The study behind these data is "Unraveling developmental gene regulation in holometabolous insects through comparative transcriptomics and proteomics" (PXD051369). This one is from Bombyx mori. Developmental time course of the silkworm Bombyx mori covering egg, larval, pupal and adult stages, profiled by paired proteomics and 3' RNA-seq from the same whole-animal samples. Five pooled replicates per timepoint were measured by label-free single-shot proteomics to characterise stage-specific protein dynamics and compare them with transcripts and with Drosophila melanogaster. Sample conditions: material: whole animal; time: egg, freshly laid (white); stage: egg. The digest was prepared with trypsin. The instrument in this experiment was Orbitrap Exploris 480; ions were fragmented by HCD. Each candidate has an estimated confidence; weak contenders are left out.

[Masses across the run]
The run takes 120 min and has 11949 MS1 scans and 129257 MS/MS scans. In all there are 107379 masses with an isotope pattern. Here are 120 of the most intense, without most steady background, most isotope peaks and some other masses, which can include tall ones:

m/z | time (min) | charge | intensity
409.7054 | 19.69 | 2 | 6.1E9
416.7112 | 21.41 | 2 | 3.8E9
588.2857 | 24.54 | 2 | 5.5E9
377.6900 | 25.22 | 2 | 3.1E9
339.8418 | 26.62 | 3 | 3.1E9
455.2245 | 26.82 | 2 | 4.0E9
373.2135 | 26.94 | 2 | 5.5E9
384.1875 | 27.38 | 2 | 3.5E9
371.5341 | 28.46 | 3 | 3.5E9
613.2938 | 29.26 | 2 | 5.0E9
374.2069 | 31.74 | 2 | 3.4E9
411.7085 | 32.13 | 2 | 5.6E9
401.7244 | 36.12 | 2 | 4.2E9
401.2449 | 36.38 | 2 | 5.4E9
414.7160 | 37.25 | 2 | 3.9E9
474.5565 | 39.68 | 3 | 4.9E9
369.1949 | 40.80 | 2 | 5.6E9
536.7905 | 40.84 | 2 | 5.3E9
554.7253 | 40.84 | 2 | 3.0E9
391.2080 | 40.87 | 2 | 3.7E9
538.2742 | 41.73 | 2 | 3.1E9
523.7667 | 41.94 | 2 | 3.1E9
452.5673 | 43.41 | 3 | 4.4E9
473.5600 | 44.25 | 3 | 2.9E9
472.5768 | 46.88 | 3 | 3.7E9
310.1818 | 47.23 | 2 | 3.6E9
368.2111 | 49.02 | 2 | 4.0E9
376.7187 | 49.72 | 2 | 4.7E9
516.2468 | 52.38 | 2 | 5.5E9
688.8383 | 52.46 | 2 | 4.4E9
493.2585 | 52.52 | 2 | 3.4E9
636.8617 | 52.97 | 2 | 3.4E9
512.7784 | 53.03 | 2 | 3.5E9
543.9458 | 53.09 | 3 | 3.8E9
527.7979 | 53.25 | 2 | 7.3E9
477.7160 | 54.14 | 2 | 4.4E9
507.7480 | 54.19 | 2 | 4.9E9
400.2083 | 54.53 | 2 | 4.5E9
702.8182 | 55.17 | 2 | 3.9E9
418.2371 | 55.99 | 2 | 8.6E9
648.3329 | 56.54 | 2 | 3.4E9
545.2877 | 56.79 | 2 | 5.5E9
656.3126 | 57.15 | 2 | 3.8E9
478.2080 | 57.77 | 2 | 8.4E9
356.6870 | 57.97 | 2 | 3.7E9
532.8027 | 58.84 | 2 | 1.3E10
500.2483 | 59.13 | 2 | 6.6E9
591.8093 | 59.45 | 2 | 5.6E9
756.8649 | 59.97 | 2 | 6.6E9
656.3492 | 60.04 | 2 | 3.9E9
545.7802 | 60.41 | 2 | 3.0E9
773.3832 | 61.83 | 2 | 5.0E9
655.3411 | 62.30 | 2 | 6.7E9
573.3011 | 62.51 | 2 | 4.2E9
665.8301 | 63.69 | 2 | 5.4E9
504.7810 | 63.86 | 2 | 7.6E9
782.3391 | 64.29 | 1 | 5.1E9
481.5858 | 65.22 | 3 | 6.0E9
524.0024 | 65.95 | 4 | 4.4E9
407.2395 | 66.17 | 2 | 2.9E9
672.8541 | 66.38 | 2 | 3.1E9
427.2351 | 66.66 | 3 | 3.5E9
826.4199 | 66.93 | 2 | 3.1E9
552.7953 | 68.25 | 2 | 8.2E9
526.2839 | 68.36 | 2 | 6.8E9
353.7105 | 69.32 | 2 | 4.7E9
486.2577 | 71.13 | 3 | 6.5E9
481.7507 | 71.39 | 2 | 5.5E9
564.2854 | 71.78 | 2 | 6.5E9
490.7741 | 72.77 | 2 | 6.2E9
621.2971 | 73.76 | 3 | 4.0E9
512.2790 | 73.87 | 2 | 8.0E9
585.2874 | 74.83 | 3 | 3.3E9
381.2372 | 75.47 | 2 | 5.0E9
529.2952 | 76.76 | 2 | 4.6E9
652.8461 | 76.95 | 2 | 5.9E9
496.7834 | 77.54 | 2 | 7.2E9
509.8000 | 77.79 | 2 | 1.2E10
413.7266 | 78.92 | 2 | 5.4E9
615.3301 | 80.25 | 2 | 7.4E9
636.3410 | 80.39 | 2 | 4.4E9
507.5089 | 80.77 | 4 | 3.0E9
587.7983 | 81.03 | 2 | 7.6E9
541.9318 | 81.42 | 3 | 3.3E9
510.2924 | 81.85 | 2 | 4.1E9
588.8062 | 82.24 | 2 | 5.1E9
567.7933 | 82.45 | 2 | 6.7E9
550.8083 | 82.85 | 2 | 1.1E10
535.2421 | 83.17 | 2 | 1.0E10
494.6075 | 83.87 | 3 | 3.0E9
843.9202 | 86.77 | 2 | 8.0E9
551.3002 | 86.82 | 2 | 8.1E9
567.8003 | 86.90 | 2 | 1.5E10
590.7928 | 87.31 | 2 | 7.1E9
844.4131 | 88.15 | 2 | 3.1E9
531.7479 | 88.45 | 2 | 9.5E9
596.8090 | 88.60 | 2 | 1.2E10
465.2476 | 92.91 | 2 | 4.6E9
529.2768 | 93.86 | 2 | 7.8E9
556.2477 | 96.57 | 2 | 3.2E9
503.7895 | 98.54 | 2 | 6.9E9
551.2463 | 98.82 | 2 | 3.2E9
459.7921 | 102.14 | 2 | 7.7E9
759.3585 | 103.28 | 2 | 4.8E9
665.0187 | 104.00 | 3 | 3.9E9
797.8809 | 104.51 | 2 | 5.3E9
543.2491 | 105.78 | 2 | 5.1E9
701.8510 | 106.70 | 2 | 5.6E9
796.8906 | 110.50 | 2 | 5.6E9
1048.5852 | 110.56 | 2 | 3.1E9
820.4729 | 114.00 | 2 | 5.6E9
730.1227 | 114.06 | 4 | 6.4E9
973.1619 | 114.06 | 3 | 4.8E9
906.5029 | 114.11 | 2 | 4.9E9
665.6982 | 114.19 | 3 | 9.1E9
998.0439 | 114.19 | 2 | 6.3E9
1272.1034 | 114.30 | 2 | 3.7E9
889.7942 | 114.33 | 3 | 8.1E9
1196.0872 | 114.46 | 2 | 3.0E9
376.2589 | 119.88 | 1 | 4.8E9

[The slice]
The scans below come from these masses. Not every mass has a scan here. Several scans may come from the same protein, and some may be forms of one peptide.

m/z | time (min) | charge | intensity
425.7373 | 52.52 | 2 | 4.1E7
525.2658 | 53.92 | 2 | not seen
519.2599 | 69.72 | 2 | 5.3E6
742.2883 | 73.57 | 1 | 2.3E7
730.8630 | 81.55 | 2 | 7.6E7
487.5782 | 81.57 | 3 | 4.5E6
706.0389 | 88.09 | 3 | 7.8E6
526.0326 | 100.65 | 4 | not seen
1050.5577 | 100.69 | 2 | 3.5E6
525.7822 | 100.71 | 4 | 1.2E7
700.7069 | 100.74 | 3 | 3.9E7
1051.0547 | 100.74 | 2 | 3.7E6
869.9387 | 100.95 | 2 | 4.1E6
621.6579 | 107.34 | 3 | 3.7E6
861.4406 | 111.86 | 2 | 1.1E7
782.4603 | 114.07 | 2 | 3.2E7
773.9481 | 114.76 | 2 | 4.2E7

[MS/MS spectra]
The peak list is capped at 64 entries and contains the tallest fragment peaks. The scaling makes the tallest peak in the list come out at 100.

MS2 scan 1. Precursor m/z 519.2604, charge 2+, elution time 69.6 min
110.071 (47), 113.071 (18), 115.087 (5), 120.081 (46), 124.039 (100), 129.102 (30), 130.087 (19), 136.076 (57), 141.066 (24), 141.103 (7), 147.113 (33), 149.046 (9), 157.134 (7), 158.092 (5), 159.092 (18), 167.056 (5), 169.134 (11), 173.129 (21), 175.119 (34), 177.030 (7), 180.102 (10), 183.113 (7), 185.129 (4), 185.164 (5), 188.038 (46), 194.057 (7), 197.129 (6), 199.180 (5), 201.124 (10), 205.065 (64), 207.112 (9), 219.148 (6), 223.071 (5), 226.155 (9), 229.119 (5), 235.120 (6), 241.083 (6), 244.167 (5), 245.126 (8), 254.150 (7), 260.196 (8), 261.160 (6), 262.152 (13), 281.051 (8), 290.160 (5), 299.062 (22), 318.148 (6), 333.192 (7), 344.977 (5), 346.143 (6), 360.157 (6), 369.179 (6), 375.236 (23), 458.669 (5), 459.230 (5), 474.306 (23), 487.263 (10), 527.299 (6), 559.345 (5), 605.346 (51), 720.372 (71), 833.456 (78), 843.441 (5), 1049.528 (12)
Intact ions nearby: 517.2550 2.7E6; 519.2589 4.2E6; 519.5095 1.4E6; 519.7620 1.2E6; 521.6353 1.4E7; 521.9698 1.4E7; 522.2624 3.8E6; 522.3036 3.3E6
Candidates, best first: {"GM(ox)LDMVISR": "near certain, 99%"}
Source protein: RNA helicase (A0A8R2LZM7)
Assigned peaks: 141.066 b2-CH4SO; 158.092 y1-NH3; 175.119 y1; 205.065 b2; 245.126 y2-NH3; 254.150 b3-CH4SO; 262.152 y2; 318.148 b3; 346.143 int. DMV; 360.157 int. LDM; 369.179 b4-CH4SO; 375.236 y3; 459.230 int. LDMV; 474.306 y4; 487.263 p-CH4SO²⁺; 605.346 y5; 720.372 y6; 833.456 y7

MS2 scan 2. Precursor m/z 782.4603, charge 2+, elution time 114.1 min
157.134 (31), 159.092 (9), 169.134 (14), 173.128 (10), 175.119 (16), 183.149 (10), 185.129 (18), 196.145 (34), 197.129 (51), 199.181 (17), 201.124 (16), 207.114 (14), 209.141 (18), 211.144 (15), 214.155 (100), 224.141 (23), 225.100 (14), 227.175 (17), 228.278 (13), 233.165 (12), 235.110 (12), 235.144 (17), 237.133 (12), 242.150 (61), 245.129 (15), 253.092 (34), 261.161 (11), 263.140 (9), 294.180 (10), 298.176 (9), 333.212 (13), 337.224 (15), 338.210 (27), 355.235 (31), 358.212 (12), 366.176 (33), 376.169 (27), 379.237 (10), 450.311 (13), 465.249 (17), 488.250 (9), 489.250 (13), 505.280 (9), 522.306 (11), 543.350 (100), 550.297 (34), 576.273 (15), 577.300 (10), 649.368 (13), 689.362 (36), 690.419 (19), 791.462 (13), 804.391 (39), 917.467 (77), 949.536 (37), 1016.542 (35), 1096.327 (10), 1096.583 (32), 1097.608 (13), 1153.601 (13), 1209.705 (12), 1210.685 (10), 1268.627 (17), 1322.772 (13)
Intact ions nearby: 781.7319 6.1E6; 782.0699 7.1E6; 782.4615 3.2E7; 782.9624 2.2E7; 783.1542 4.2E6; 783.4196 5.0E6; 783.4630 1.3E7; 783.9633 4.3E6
Candidates, best first: {"QILLFSATFPLSVK": "near certain, 99%"}
Source protein: RNA helicase (A0A8R2LZM7)
Assigned peaks: 214.155 a2; 224.141 b2-H2O; 242.150 b2; 298.176 int. PLS; 333.212 y3; 337.224 b3-H2O; 338.210 b3-NH3; 355.235 b3; 358.212 int. FPL; 450.311 b4-H2O; 543.350 y5; 690.419 y6; 791.462 y7; 949.536 y9; 1322.772 y12

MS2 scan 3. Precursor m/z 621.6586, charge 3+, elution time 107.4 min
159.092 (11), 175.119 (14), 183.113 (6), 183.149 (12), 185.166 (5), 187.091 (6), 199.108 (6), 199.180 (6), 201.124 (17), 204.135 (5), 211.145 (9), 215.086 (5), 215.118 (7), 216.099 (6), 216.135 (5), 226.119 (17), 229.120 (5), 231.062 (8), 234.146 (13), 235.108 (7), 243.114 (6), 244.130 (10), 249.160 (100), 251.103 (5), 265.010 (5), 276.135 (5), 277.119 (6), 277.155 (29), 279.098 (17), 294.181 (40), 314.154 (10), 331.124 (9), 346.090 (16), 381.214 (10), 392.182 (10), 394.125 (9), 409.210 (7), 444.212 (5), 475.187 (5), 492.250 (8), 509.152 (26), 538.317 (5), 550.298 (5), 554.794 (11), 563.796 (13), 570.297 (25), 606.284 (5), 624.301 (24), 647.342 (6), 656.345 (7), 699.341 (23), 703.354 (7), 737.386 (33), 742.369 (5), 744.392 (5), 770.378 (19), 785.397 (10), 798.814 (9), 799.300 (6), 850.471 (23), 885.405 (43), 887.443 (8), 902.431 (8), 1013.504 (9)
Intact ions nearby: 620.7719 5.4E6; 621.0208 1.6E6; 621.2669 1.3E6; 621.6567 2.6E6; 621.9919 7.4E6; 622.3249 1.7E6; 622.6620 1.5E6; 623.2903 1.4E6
Candidates, best first: {"M(ox)LVLD(-h2o)EADKLLSQDFK": "likely, 70%", "something unlisted": "long shot, 30%"}
Source protein: RNA helicase (A0A8R2LZM7), if the peptide is right
Assigned peaks: 183.113 int. LS-H2O; 201.124 int. LS; 216.099 int. SQ; 216.135 int. DK-CO; 243.114 b2-H2O; 244.130 int. DK; 277.155 y2-NH3; 294.181 y2; 331.124 int. SQD; 392.182 y3-NH3; 409.210 y3; 444.212 int. EADK; 554.794 b10-H2O²⁺; 563.796 b10²⁺; 570.297 b5; 624.301 y5; 647.342 y11²⁺; 699.341 b6; 737.386 y6; 770.378 b7; 785.397 b14²⁺; 850.471 y7; 885.405 b8; 1013.504 b9

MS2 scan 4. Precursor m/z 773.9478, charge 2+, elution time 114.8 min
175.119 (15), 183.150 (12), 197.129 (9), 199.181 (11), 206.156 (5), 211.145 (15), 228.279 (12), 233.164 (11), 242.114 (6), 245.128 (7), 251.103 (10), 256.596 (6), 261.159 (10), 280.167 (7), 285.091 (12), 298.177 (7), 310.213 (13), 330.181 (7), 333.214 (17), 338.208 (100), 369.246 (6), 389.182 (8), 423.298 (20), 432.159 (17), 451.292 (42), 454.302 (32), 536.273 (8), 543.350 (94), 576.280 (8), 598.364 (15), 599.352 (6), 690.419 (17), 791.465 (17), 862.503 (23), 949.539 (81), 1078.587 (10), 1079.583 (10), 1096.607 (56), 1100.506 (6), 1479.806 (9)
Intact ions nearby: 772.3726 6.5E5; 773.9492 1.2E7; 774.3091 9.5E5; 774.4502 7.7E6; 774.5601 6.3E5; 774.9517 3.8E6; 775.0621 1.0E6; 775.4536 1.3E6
Relative to scan 2, the neutral mass is about 17.02 Da lighter. Recurring here: scan 2's y3, y5, y6, y7 and y9. Shifted by that mass: scan 2's b3 to 338.208.
Candidates, best first: {"(pyro)-QILLFSATFPLSVK": "near certain, 99%"}
Source protein: RNA helicase (A0A8R2LZM7)
Assigned peaks: 183.150 int. PL-CO; 197.129 a2; 211.145 int. PL; 233.164 int. LF-CO; 245.128 int. FP; 261.159 int. LF; 280.167 int. PLS-H2O; 298.177 int. PLS; 310.213 a3; 333.214 y3; 338.208 b3; 423.298 a4; 451.292 b4; 543.350 y5; 598.364 b5; 690.419 y6; 791.465 y7; 862.503 y8; 949.539 y9; 1078.587 y10-H2O; 1079.583 y10-NH3; 1096.607 y10

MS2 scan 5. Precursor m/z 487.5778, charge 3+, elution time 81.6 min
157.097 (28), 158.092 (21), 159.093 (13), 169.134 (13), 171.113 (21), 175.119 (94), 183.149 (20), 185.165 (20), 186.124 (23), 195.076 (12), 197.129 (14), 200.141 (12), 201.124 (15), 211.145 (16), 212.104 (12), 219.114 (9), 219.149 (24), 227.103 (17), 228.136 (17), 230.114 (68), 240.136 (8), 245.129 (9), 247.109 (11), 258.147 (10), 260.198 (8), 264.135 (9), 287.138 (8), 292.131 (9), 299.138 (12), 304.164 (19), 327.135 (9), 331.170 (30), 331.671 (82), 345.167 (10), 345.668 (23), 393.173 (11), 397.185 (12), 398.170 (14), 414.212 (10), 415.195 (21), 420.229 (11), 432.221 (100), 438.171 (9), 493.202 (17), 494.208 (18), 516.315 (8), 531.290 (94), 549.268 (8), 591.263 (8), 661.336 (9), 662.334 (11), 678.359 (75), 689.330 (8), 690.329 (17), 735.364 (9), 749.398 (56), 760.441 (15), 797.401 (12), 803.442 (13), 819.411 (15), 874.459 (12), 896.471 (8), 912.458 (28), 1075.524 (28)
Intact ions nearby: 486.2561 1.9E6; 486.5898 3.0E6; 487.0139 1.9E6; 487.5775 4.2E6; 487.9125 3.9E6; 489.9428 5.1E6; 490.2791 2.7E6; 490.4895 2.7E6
Candidates, best first: {"GVTQYYAFVQER": "near certain, 99%"}
Source protein: RNA helicase (A0A8R2LZM7)
Assigned peaks: 157.097 b2; 158.092 y1-NH3; 175.119 y1; 200.141 int. VQ-CO; 201.124 int. VT; 212.104 int. TQ-H2O; 219.114 int. AF; 228.136 int. VQ; 230.114 int. TQ; 240.136 b3-H2O; 258.147 b3; 264.135 int. QY-CO; 287.138 y2-NH3; 292.131 int. QY; 299.138 int. YY-CO; 304.164 y2; 327.135 int. YY; 331.170 y5-NH3²⁺; 398.170 int. YYA; 414.212 y3-H2O; 415.195 y3-NH3; 432.221 y3; 531.290 y4; 549.268 b5; 661.336 y5-NH3; 678.359 y5; 749.398 y6; 912.458 y7; 1075.524 y8

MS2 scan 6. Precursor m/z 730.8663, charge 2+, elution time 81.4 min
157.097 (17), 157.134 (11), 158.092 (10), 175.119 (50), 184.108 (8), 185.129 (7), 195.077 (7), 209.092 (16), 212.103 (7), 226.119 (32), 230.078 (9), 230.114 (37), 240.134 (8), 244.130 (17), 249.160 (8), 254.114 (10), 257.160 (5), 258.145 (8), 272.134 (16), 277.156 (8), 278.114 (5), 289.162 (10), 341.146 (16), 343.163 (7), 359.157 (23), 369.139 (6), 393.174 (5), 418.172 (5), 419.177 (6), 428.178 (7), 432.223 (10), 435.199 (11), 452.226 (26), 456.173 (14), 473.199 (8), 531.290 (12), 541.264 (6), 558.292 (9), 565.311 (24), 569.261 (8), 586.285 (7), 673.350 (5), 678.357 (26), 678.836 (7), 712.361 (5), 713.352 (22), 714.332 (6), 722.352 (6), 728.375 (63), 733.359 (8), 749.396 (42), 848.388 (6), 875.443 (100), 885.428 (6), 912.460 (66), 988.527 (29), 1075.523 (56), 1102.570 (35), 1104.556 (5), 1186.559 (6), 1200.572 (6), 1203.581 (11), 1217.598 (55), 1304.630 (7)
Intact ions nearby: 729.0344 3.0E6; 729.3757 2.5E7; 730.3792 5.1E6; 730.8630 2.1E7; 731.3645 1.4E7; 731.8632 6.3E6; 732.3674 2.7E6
Same neutral mass as scan 5, in a different charge state and at about the same time. The peaks in common include scan 5's b3, y1, y3, y4, y5, y6, y7 and y8.
Candidates, best first: {"GVTQYYAFVQER": "very likely, 90%"}
Source protein: RNA helicase (A0A8R2LZM7)
Assigned peaks: 157.097 b2; 158.092 y1-NH3; 175.119 y1; 240.134 b3-H2O; 258.145 b3; 393.174 int. TQY; 432.223 y3; 531.290 y4; 678.357 y5; 722.352 p-NH3²⁺; 749.396 y6; 912.460 y7; 1075.523 y8; 1186.559 y9-NH3; 1203.581 y9; 1304.630 y10

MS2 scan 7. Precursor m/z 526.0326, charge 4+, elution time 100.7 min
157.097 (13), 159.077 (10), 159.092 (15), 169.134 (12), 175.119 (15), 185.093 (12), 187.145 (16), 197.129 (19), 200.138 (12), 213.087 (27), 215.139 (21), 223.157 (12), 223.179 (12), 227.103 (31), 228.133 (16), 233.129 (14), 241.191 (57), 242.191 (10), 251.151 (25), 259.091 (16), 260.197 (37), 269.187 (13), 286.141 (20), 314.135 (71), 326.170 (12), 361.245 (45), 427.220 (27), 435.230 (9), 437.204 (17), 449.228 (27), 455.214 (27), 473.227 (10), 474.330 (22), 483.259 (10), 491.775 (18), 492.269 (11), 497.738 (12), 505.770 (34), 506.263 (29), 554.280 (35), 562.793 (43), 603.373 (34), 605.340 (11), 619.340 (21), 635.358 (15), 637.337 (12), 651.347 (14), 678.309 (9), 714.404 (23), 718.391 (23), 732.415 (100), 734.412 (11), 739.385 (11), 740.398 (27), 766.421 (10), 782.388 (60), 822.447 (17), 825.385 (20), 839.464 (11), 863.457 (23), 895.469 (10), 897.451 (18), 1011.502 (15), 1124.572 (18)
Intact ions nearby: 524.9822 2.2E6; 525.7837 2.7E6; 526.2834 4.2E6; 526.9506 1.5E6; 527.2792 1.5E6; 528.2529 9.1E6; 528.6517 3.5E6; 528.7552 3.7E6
Candidates, best first: {"HLKEPYEINLMEELTLK selected as M+1": "near certain, 99%"}
Source protein: RNA helicase (A0A8R2LZM7)
Assigned peaks: 223.157 a2; 251.151 b2; 260.197 y2; 361.245 y3; 449.228 b7²⁺; 473.227 int. EELT; 474.330 y4; 505.770 b8²⁺; 554.280 b9-NH3²⁺; 562.793 b9²⁺; 603.373 y5; 605.340 b5; 619.340 b10²⁺; 714.404 y6-H2O; 732.415 y6; 739.385 y12-H2O²⁺; 863.457 y7; 897.451 b7; 1124.572 b9

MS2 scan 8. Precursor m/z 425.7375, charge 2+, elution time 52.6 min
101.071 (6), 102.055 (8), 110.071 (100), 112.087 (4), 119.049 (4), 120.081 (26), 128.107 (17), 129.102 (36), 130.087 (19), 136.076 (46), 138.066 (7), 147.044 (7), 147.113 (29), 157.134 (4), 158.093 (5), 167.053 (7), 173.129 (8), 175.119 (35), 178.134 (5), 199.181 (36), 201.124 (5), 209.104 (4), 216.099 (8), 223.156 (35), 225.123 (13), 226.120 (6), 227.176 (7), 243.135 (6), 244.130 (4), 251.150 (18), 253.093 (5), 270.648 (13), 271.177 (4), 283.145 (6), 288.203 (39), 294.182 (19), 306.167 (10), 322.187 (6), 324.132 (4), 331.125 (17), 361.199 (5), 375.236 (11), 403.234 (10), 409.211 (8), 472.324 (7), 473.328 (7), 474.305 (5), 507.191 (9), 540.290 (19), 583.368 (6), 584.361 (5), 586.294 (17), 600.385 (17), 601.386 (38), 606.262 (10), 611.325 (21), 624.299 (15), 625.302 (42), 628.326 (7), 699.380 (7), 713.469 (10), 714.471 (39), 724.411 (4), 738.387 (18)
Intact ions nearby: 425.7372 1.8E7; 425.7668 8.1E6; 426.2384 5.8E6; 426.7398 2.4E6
Candidates, best first: {"LLSQDFK": "very likely, 85%", "something unlisted": "long shot, 15%"}
Source protein: RNA helicase (A0A8R2LZM7)
Assigned peaks: 101.071 immonium Q; 120.081 immonium F; 129.102 y1-H2O; 130.087 y1-NH3; 147.113 y1; 199.181 a2; 227.176 b2; 294.182 y2; 409.211 y3; 624.299 y5

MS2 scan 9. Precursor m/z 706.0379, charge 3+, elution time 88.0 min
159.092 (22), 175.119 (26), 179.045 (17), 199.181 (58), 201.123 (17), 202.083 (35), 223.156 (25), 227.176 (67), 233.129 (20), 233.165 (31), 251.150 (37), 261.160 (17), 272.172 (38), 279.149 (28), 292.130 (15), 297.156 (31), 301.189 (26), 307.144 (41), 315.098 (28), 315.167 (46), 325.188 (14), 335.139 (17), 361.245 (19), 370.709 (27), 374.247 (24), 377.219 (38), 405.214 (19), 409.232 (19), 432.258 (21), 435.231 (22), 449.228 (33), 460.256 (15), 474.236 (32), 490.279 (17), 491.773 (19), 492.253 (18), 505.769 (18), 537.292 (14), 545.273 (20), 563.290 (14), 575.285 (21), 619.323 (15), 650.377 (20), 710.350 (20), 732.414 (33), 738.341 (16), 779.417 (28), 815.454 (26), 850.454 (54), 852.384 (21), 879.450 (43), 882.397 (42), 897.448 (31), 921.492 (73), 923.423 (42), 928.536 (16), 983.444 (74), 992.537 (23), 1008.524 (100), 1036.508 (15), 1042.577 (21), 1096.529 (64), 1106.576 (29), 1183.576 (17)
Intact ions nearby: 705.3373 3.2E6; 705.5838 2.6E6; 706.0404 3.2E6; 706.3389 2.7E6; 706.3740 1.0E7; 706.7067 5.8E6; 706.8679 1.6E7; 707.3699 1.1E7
Candidates, best first: {"HLKEPYEINLM(ox)EELTLK": "very likely, 90%"}
Source protein: RNA helicase (A0A8R2LZM7)
Assigned peaks: 223.156 a2; 251.150 b2; 361.245 y3; 449.228 b7²⁺; 490.279 b4-H2O; 505.769 b8²⁺; 545.273 y9-NH3²⁺; 732.414 y6; 815.454 y7-CH4SO; 879.450 y7; 897.448 b7; 928.536 y8-CH4SO; 992.537 y8; 1042.577 y9-CH4SO; 1106.576 y9

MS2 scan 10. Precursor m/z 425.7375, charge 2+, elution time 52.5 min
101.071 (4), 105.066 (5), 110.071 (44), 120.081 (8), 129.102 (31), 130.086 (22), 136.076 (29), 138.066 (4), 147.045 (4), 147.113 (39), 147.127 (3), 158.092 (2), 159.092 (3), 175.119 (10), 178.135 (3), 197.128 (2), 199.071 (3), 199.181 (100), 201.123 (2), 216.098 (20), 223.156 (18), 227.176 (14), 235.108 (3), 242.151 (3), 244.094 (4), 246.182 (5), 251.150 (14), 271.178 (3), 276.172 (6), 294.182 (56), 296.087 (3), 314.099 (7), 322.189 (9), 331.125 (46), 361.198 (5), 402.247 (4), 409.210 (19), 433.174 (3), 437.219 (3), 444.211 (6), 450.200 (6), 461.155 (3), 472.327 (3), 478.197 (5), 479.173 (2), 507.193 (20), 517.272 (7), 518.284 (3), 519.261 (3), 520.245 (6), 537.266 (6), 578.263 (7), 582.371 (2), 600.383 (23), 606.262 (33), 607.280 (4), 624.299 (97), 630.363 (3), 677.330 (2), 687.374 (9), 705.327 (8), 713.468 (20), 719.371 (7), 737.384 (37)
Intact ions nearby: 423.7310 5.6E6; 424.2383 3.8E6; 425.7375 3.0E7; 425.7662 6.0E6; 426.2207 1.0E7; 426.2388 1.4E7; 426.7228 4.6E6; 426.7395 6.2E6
The same precursor as scan 8 and at about the same time. Recurring here: that scan's b2, y1, y2, y3 and y5.
Candidates, best first: {"LLSQDFK": "near certain, 98%"}
Source protein: RNA helicase (A0A8R2LZM7)
Assigned peaks: 101.071 immonium Q; 120.081 immonium F; 129.102 y1-H2O; 130.086 y1-NH3; 147.113 y1; 199.181 a2; 201.123 int. LS; 216.098 int. SQ; 227.176 b2; 244.094 int. QD; 276.172 y2-H2O; 294.182 y2; 331.125 int. SQD; 409.210 y3; 444.211 int. LSQD; 478.197 int. SQDF; 519.261 y4-H2O; 520.245 y4-NH3; 537.266 y4; 624.299 y5; 719.371 y6-H2O; 737.384 y6

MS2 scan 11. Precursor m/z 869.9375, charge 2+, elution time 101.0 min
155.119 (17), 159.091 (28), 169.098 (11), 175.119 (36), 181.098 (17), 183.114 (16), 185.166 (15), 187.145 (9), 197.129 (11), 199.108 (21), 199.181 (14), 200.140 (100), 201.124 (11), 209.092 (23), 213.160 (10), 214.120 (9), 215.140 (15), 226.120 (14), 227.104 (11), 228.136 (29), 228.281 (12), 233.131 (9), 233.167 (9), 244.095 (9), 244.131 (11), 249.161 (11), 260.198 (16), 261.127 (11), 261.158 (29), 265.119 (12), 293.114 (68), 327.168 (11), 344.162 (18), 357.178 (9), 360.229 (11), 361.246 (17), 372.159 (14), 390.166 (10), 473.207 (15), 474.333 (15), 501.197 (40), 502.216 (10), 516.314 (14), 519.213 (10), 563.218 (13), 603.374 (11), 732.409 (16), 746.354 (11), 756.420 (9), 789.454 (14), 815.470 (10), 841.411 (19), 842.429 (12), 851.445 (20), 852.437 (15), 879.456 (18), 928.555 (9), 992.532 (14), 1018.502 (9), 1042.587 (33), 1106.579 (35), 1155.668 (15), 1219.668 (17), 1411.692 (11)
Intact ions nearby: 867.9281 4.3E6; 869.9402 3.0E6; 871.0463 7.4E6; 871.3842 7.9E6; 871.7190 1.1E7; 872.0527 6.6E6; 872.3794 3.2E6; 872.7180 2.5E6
Candidates, best first: {"EPYEINLM(ox)EELTLK selected as M+1": "near certain, 99%"}
Source protein: RNA helicase (A0A8R2LZM7)
Assigned peaks: 199.108 a2; 209.092 b2-H2O; 227.104 b2; 260.198 y2; 357.178 int. EIN; 361.246 y3; 372.159 b3-H2O; 390.166 b3; 474.333 y4; 501.197 b4-H2O; 519.213 b4; 603.374 y5; 732.409 y6; 841.411 b7-H2O; 879.456 y7; 992.532 y8; 1042.587 y9-CH4SO; 1106.579 y9; 1155.668 y10-CH4SO; 1219.668 y10

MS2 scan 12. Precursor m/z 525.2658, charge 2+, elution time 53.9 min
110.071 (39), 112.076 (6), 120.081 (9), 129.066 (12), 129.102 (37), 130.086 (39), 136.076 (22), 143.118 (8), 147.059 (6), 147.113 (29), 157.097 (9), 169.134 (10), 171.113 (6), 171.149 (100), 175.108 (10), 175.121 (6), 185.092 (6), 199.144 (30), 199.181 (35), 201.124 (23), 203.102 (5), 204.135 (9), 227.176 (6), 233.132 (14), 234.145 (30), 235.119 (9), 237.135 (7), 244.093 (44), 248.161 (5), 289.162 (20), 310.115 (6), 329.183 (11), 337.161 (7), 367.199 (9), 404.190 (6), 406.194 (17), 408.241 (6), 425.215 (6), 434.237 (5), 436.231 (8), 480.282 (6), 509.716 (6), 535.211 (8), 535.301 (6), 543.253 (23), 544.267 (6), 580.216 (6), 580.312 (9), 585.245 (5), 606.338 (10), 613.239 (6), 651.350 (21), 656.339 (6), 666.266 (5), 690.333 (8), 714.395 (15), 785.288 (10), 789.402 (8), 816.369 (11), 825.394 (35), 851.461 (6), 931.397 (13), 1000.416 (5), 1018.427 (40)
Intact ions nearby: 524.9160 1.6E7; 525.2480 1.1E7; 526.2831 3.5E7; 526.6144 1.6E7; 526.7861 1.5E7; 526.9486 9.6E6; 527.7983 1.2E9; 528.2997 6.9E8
Candidates, best first: {"M(ox)LVLDEADK": "likely, 65%", "SC(cam)PVVRM(ox)GK": "long shot, 5%", "something unlisted": "long shot, 30%"}
Source protein: RNA helicase (A0A8R2LZM7), if the peptide is right
Assigned peaks for the leading candidate: 129.102 y1-H2O; 130.086 y1-NH3; 147.113 y1; 233.132 a2; 337.161 y6-NH3²⁺; 690.333 y6; 789.402 y7
Probable co-eluting peptide: AGAHVVAPSDMMDNR (3+), giving 129.066 b2; 289.162 y2; 404.190 y3; 436.231 b5; 535.301 b6; 606.338 b7; 666.266 y5

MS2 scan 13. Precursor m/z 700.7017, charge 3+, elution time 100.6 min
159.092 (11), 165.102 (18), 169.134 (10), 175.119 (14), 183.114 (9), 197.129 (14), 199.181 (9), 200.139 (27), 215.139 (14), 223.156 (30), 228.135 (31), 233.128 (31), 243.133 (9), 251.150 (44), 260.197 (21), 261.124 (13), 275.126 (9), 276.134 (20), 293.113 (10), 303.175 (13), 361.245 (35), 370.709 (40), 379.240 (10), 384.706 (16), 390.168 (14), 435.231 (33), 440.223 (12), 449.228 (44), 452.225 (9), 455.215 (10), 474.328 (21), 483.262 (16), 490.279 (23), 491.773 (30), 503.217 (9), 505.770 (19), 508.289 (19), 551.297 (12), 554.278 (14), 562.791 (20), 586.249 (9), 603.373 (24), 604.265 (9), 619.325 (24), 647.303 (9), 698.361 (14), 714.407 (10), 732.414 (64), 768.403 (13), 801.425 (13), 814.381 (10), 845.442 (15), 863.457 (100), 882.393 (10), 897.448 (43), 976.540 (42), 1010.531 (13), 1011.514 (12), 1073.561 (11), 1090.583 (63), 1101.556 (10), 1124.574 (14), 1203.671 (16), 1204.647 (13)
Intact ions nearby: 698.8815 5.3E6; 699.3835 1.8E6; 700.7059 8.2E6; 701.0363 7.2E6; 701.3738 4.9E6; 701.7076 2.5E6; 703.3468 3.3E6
Relative to scan 9, the neutral mass is about 16.01 Da lighter. Shared peaks include that scan's b2, b7, b7²⁺, b8²⁺, y3 and y6. Moved by the same mass: that scan's y7 to 863.457, y8 to 976.540, y9 to 1090.583.
Candidates, best first: {"HLKEPYEINLMEELTLK": "very likely, 90%"}
Source protein: RNA helicase (A0A8R2LZM7)
Assigned peaks: 197.129 int. LT-H2O; 200.139 int. IN-CO; 215.139 int. LT; 223.156 a2; 228.135 int. IN; 233.128 int. PY-CO; 243.133 int. EI; 251.150 b2; 260.197 y2; 261.124 int. PY; 293.113 int. YE; 303.175 b5²⁺; 361.245 y3; 384.706 b6²⁺; 390.168 int. EPY; 440.223 b7-H2O²⁺; 449.228 b7²⁺; 474.328 y4; 490.279 b4-H2O; 503.217 int. LMEE; 505.770 b8²⁺; 508.289 b4; 554.278 b9-NH3²⁺; 562.791 b9²⁺; 603.373 y5; 714.407 y6-H2O; 732.414 y6; 768.403 b6; 845.442 y7-H2O; 863.457 y7; 897.448 b7; 976.540 y8; 1010.531 b8; 1073.561 y9-NH3; 1090.583 y9; 1124.574 b9; 1203.671 y10

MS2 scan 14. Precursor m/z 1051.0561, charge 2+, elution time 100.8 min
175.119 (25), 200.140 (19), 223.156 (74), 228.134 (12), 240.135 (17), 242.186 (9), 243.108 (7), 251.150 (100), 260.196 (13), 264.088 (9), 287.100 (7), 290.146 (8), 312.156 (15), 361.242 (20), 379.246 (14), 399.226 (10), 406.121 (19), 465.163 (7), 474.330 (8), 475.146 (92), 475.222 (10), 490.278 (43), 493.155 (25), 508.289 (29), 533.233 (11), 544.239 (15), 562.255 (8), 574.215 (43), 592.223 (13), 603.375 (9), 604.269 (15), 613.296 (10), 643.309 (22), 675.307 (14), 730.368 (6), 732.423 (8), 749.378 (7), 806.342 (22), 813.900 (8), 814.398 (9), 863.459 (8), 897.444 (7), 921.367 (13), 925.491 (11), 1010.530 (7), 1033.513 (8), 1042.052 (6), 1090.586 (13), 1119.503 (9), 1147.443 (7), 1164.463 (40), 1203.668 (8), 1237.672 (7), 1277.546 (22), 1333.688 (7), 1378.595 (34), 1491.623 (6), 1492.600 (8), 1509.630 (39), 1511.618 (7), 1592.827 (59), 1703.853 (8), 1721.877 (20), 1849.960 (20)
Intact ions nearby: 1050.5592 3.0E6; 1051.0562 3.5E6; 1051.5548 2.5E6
Candidates, best first: {"HLKEPYEINLMEELTLK selected as M+1": "near certain, 99%"}
Source protein: RNA helicase (A0A8R2LZM7)
Assigned peaks: 200.140 int. IN-CO; 223.156 a2; 228.134 int. IN; 242.186 y2-H2O; 251.150 b2; 260.196 y2; 361.242 y3; 379.246 b3; 474.330 y4; 490.278 b4-H2O; 508.289 b4; 603.375 y5; 732.423 y6; 749.378 b12²⁺; 813.900 b13²⁺; 814.398 b13²⁺ isotope; 863.459 y7; 897.444 b7; 925.491 y15²⁺; 1010.530 b8; 1042.052 p-NH3²⁺; 1090.586 y9; 1203.668 y10; 1237.672 b10; 1592.827 y13; 1703.853 y14-H2O; 1721.877 y14; 1849.960 y15

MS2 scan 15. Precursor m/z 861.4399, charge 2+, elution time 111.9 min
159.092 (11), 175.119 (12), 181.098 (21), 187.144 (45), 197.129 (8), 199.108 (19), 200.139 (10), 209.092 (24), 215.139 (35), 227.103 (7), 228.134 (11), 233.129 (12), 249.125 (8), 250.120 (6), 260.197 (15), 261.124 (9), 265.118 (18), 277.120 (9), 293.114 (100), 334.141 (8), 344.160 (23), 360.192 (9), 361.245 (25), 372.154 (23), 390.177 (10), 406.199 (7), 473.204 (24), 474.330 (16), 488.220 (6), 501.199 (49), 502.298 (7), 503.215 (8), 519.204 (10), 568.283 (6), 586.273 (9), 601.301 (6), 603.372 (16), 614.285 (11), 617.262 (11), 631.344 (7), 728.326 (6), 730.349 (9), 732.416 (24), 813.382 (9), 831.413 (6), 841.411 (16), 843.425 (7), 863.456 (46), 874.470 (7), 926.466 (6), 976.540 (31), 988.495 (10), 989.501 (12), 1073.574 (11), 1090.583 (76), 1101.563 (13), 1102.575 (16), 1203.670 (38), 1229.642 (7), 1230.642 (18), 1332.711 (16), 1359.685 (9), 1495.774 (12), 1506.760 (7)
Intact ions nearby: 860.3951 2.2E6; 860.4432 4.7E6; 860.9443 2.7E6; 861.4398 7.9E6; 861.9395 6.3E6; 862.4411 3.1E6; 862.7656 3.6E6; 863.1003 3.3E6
Relative to scan 13, this peptide measures about 378.22 Da lighter. The peaks in common include scan 13's y3, y4, y5, y6, y7, y8, y9 and y10.
Candidates, best first: {"EPYEINLMEELTLK": "near certain, 99%"}
Source protein: RNA helicase (A0A8R2LZM7)
Assigned peaks: 187.144 int. LT-CO; 197.129 int. LT-H2O; 199.108 a2; 200.139 int. IN-CO; 209.092 b2-H2O; 215.139 int. LT; 227.103 b2; 228.134 int. IN; 233.129 int. PY-CO; 260.197 y2; 261.124 int. PY; 265.118 int. YE-CO; 293.114 int. YE; 361.245 y3; 372.154 b3-H2O; 406.199 int. YEI; 474.330 y4; 488.220 int. NLME; 501.199 b4-H2O; 503.215 int. LMEE; 519.204 b4; 603.372 y5; 614.285 b5-H2O; 728.326 b6-H2O; 732.416 y6; 841.411 b7-H2O; 863.456 y7; 976.540 y8; 1090.583 y9; 1203.670 y10; 1332.711 y11; 1495.774 y12

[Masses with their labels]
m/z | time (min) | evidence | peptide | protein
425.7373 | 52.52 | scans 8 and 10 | LLSQDFK | RNA helicase (A0A8R2LZM7)
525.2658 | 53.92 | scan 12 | M(ox)LVLDEADK (uncertain) | RNA helicase (A0A8R2LZM7), if the peptide is right
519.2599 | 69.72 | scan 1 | GM(ox)LDMVISR | RNA helicase (A0A8R2LZM7)
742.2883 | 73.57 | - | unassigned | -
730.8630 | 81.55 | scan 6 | GVTQYYAFVQER | RNA helicase (A0A8R2LZM7)
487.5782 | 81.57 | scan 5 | GVTQYYAFVQER | RNA helicase (A0A8R2LZM7)
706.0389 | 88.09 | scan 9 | HLKEPYEINLM(ox)EELTLK | RNA helicase (A0A8R2LZM7)
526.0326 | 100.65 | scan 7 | HLKEPYEINLMEELTLK selected as M+1 | RNA helicase (A0A8R2LZM7)
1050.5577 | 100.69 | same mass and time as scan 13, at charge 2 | HLKEPYEINLMEELTLK | RNA helicase (A0A8R2LZM7)
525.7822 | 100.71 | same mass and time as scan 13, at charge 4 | HLKEPYEINLMEELTLK | RNA helicase (A0A8R2LZM7)
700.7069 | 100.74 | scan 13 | HLKEPYEINLMEELTLK | RNA helicase (A0A8R2LZM7)
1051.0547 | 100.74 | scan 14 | HLKEPYEINLMEELTLK selected as M+1 | RNA helicase (A0A8R2LZM7)
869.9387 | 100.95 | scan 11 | EPYEINLM(ox)EELTLK selected as M+1 | RNA helicase (A0A8R2LZM7)
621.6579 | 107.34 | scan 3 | M(ox)LVLD(-h2o)EADKLLSQDFK (uncertain) | RNA helicase (A0A8R2LZM7), if the peptide is right
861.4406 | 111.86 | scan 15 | EPYEINLMEELTLK | RNA helicase (A0A8R2LZM7)
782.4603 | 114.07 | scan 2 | QILLFSATFPLSVK | RNA helicase (A0A8R2LZM7)
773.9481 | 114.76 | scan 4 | (pyro)-QILLFSATFPLSVK | RNA helicase (A0A8R2LZM7)

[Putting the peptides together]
- Scans 1, 2, 4, 5, 6, 7, 8, 9, 10, 11, 13, 14 and 15: 6 peptides of RNA helicase (A0A8R2LZM7). These scans cover residues 211-226, 232-245 and 251-279 of its 441 residues. Scans 3 and 12 may belong here too.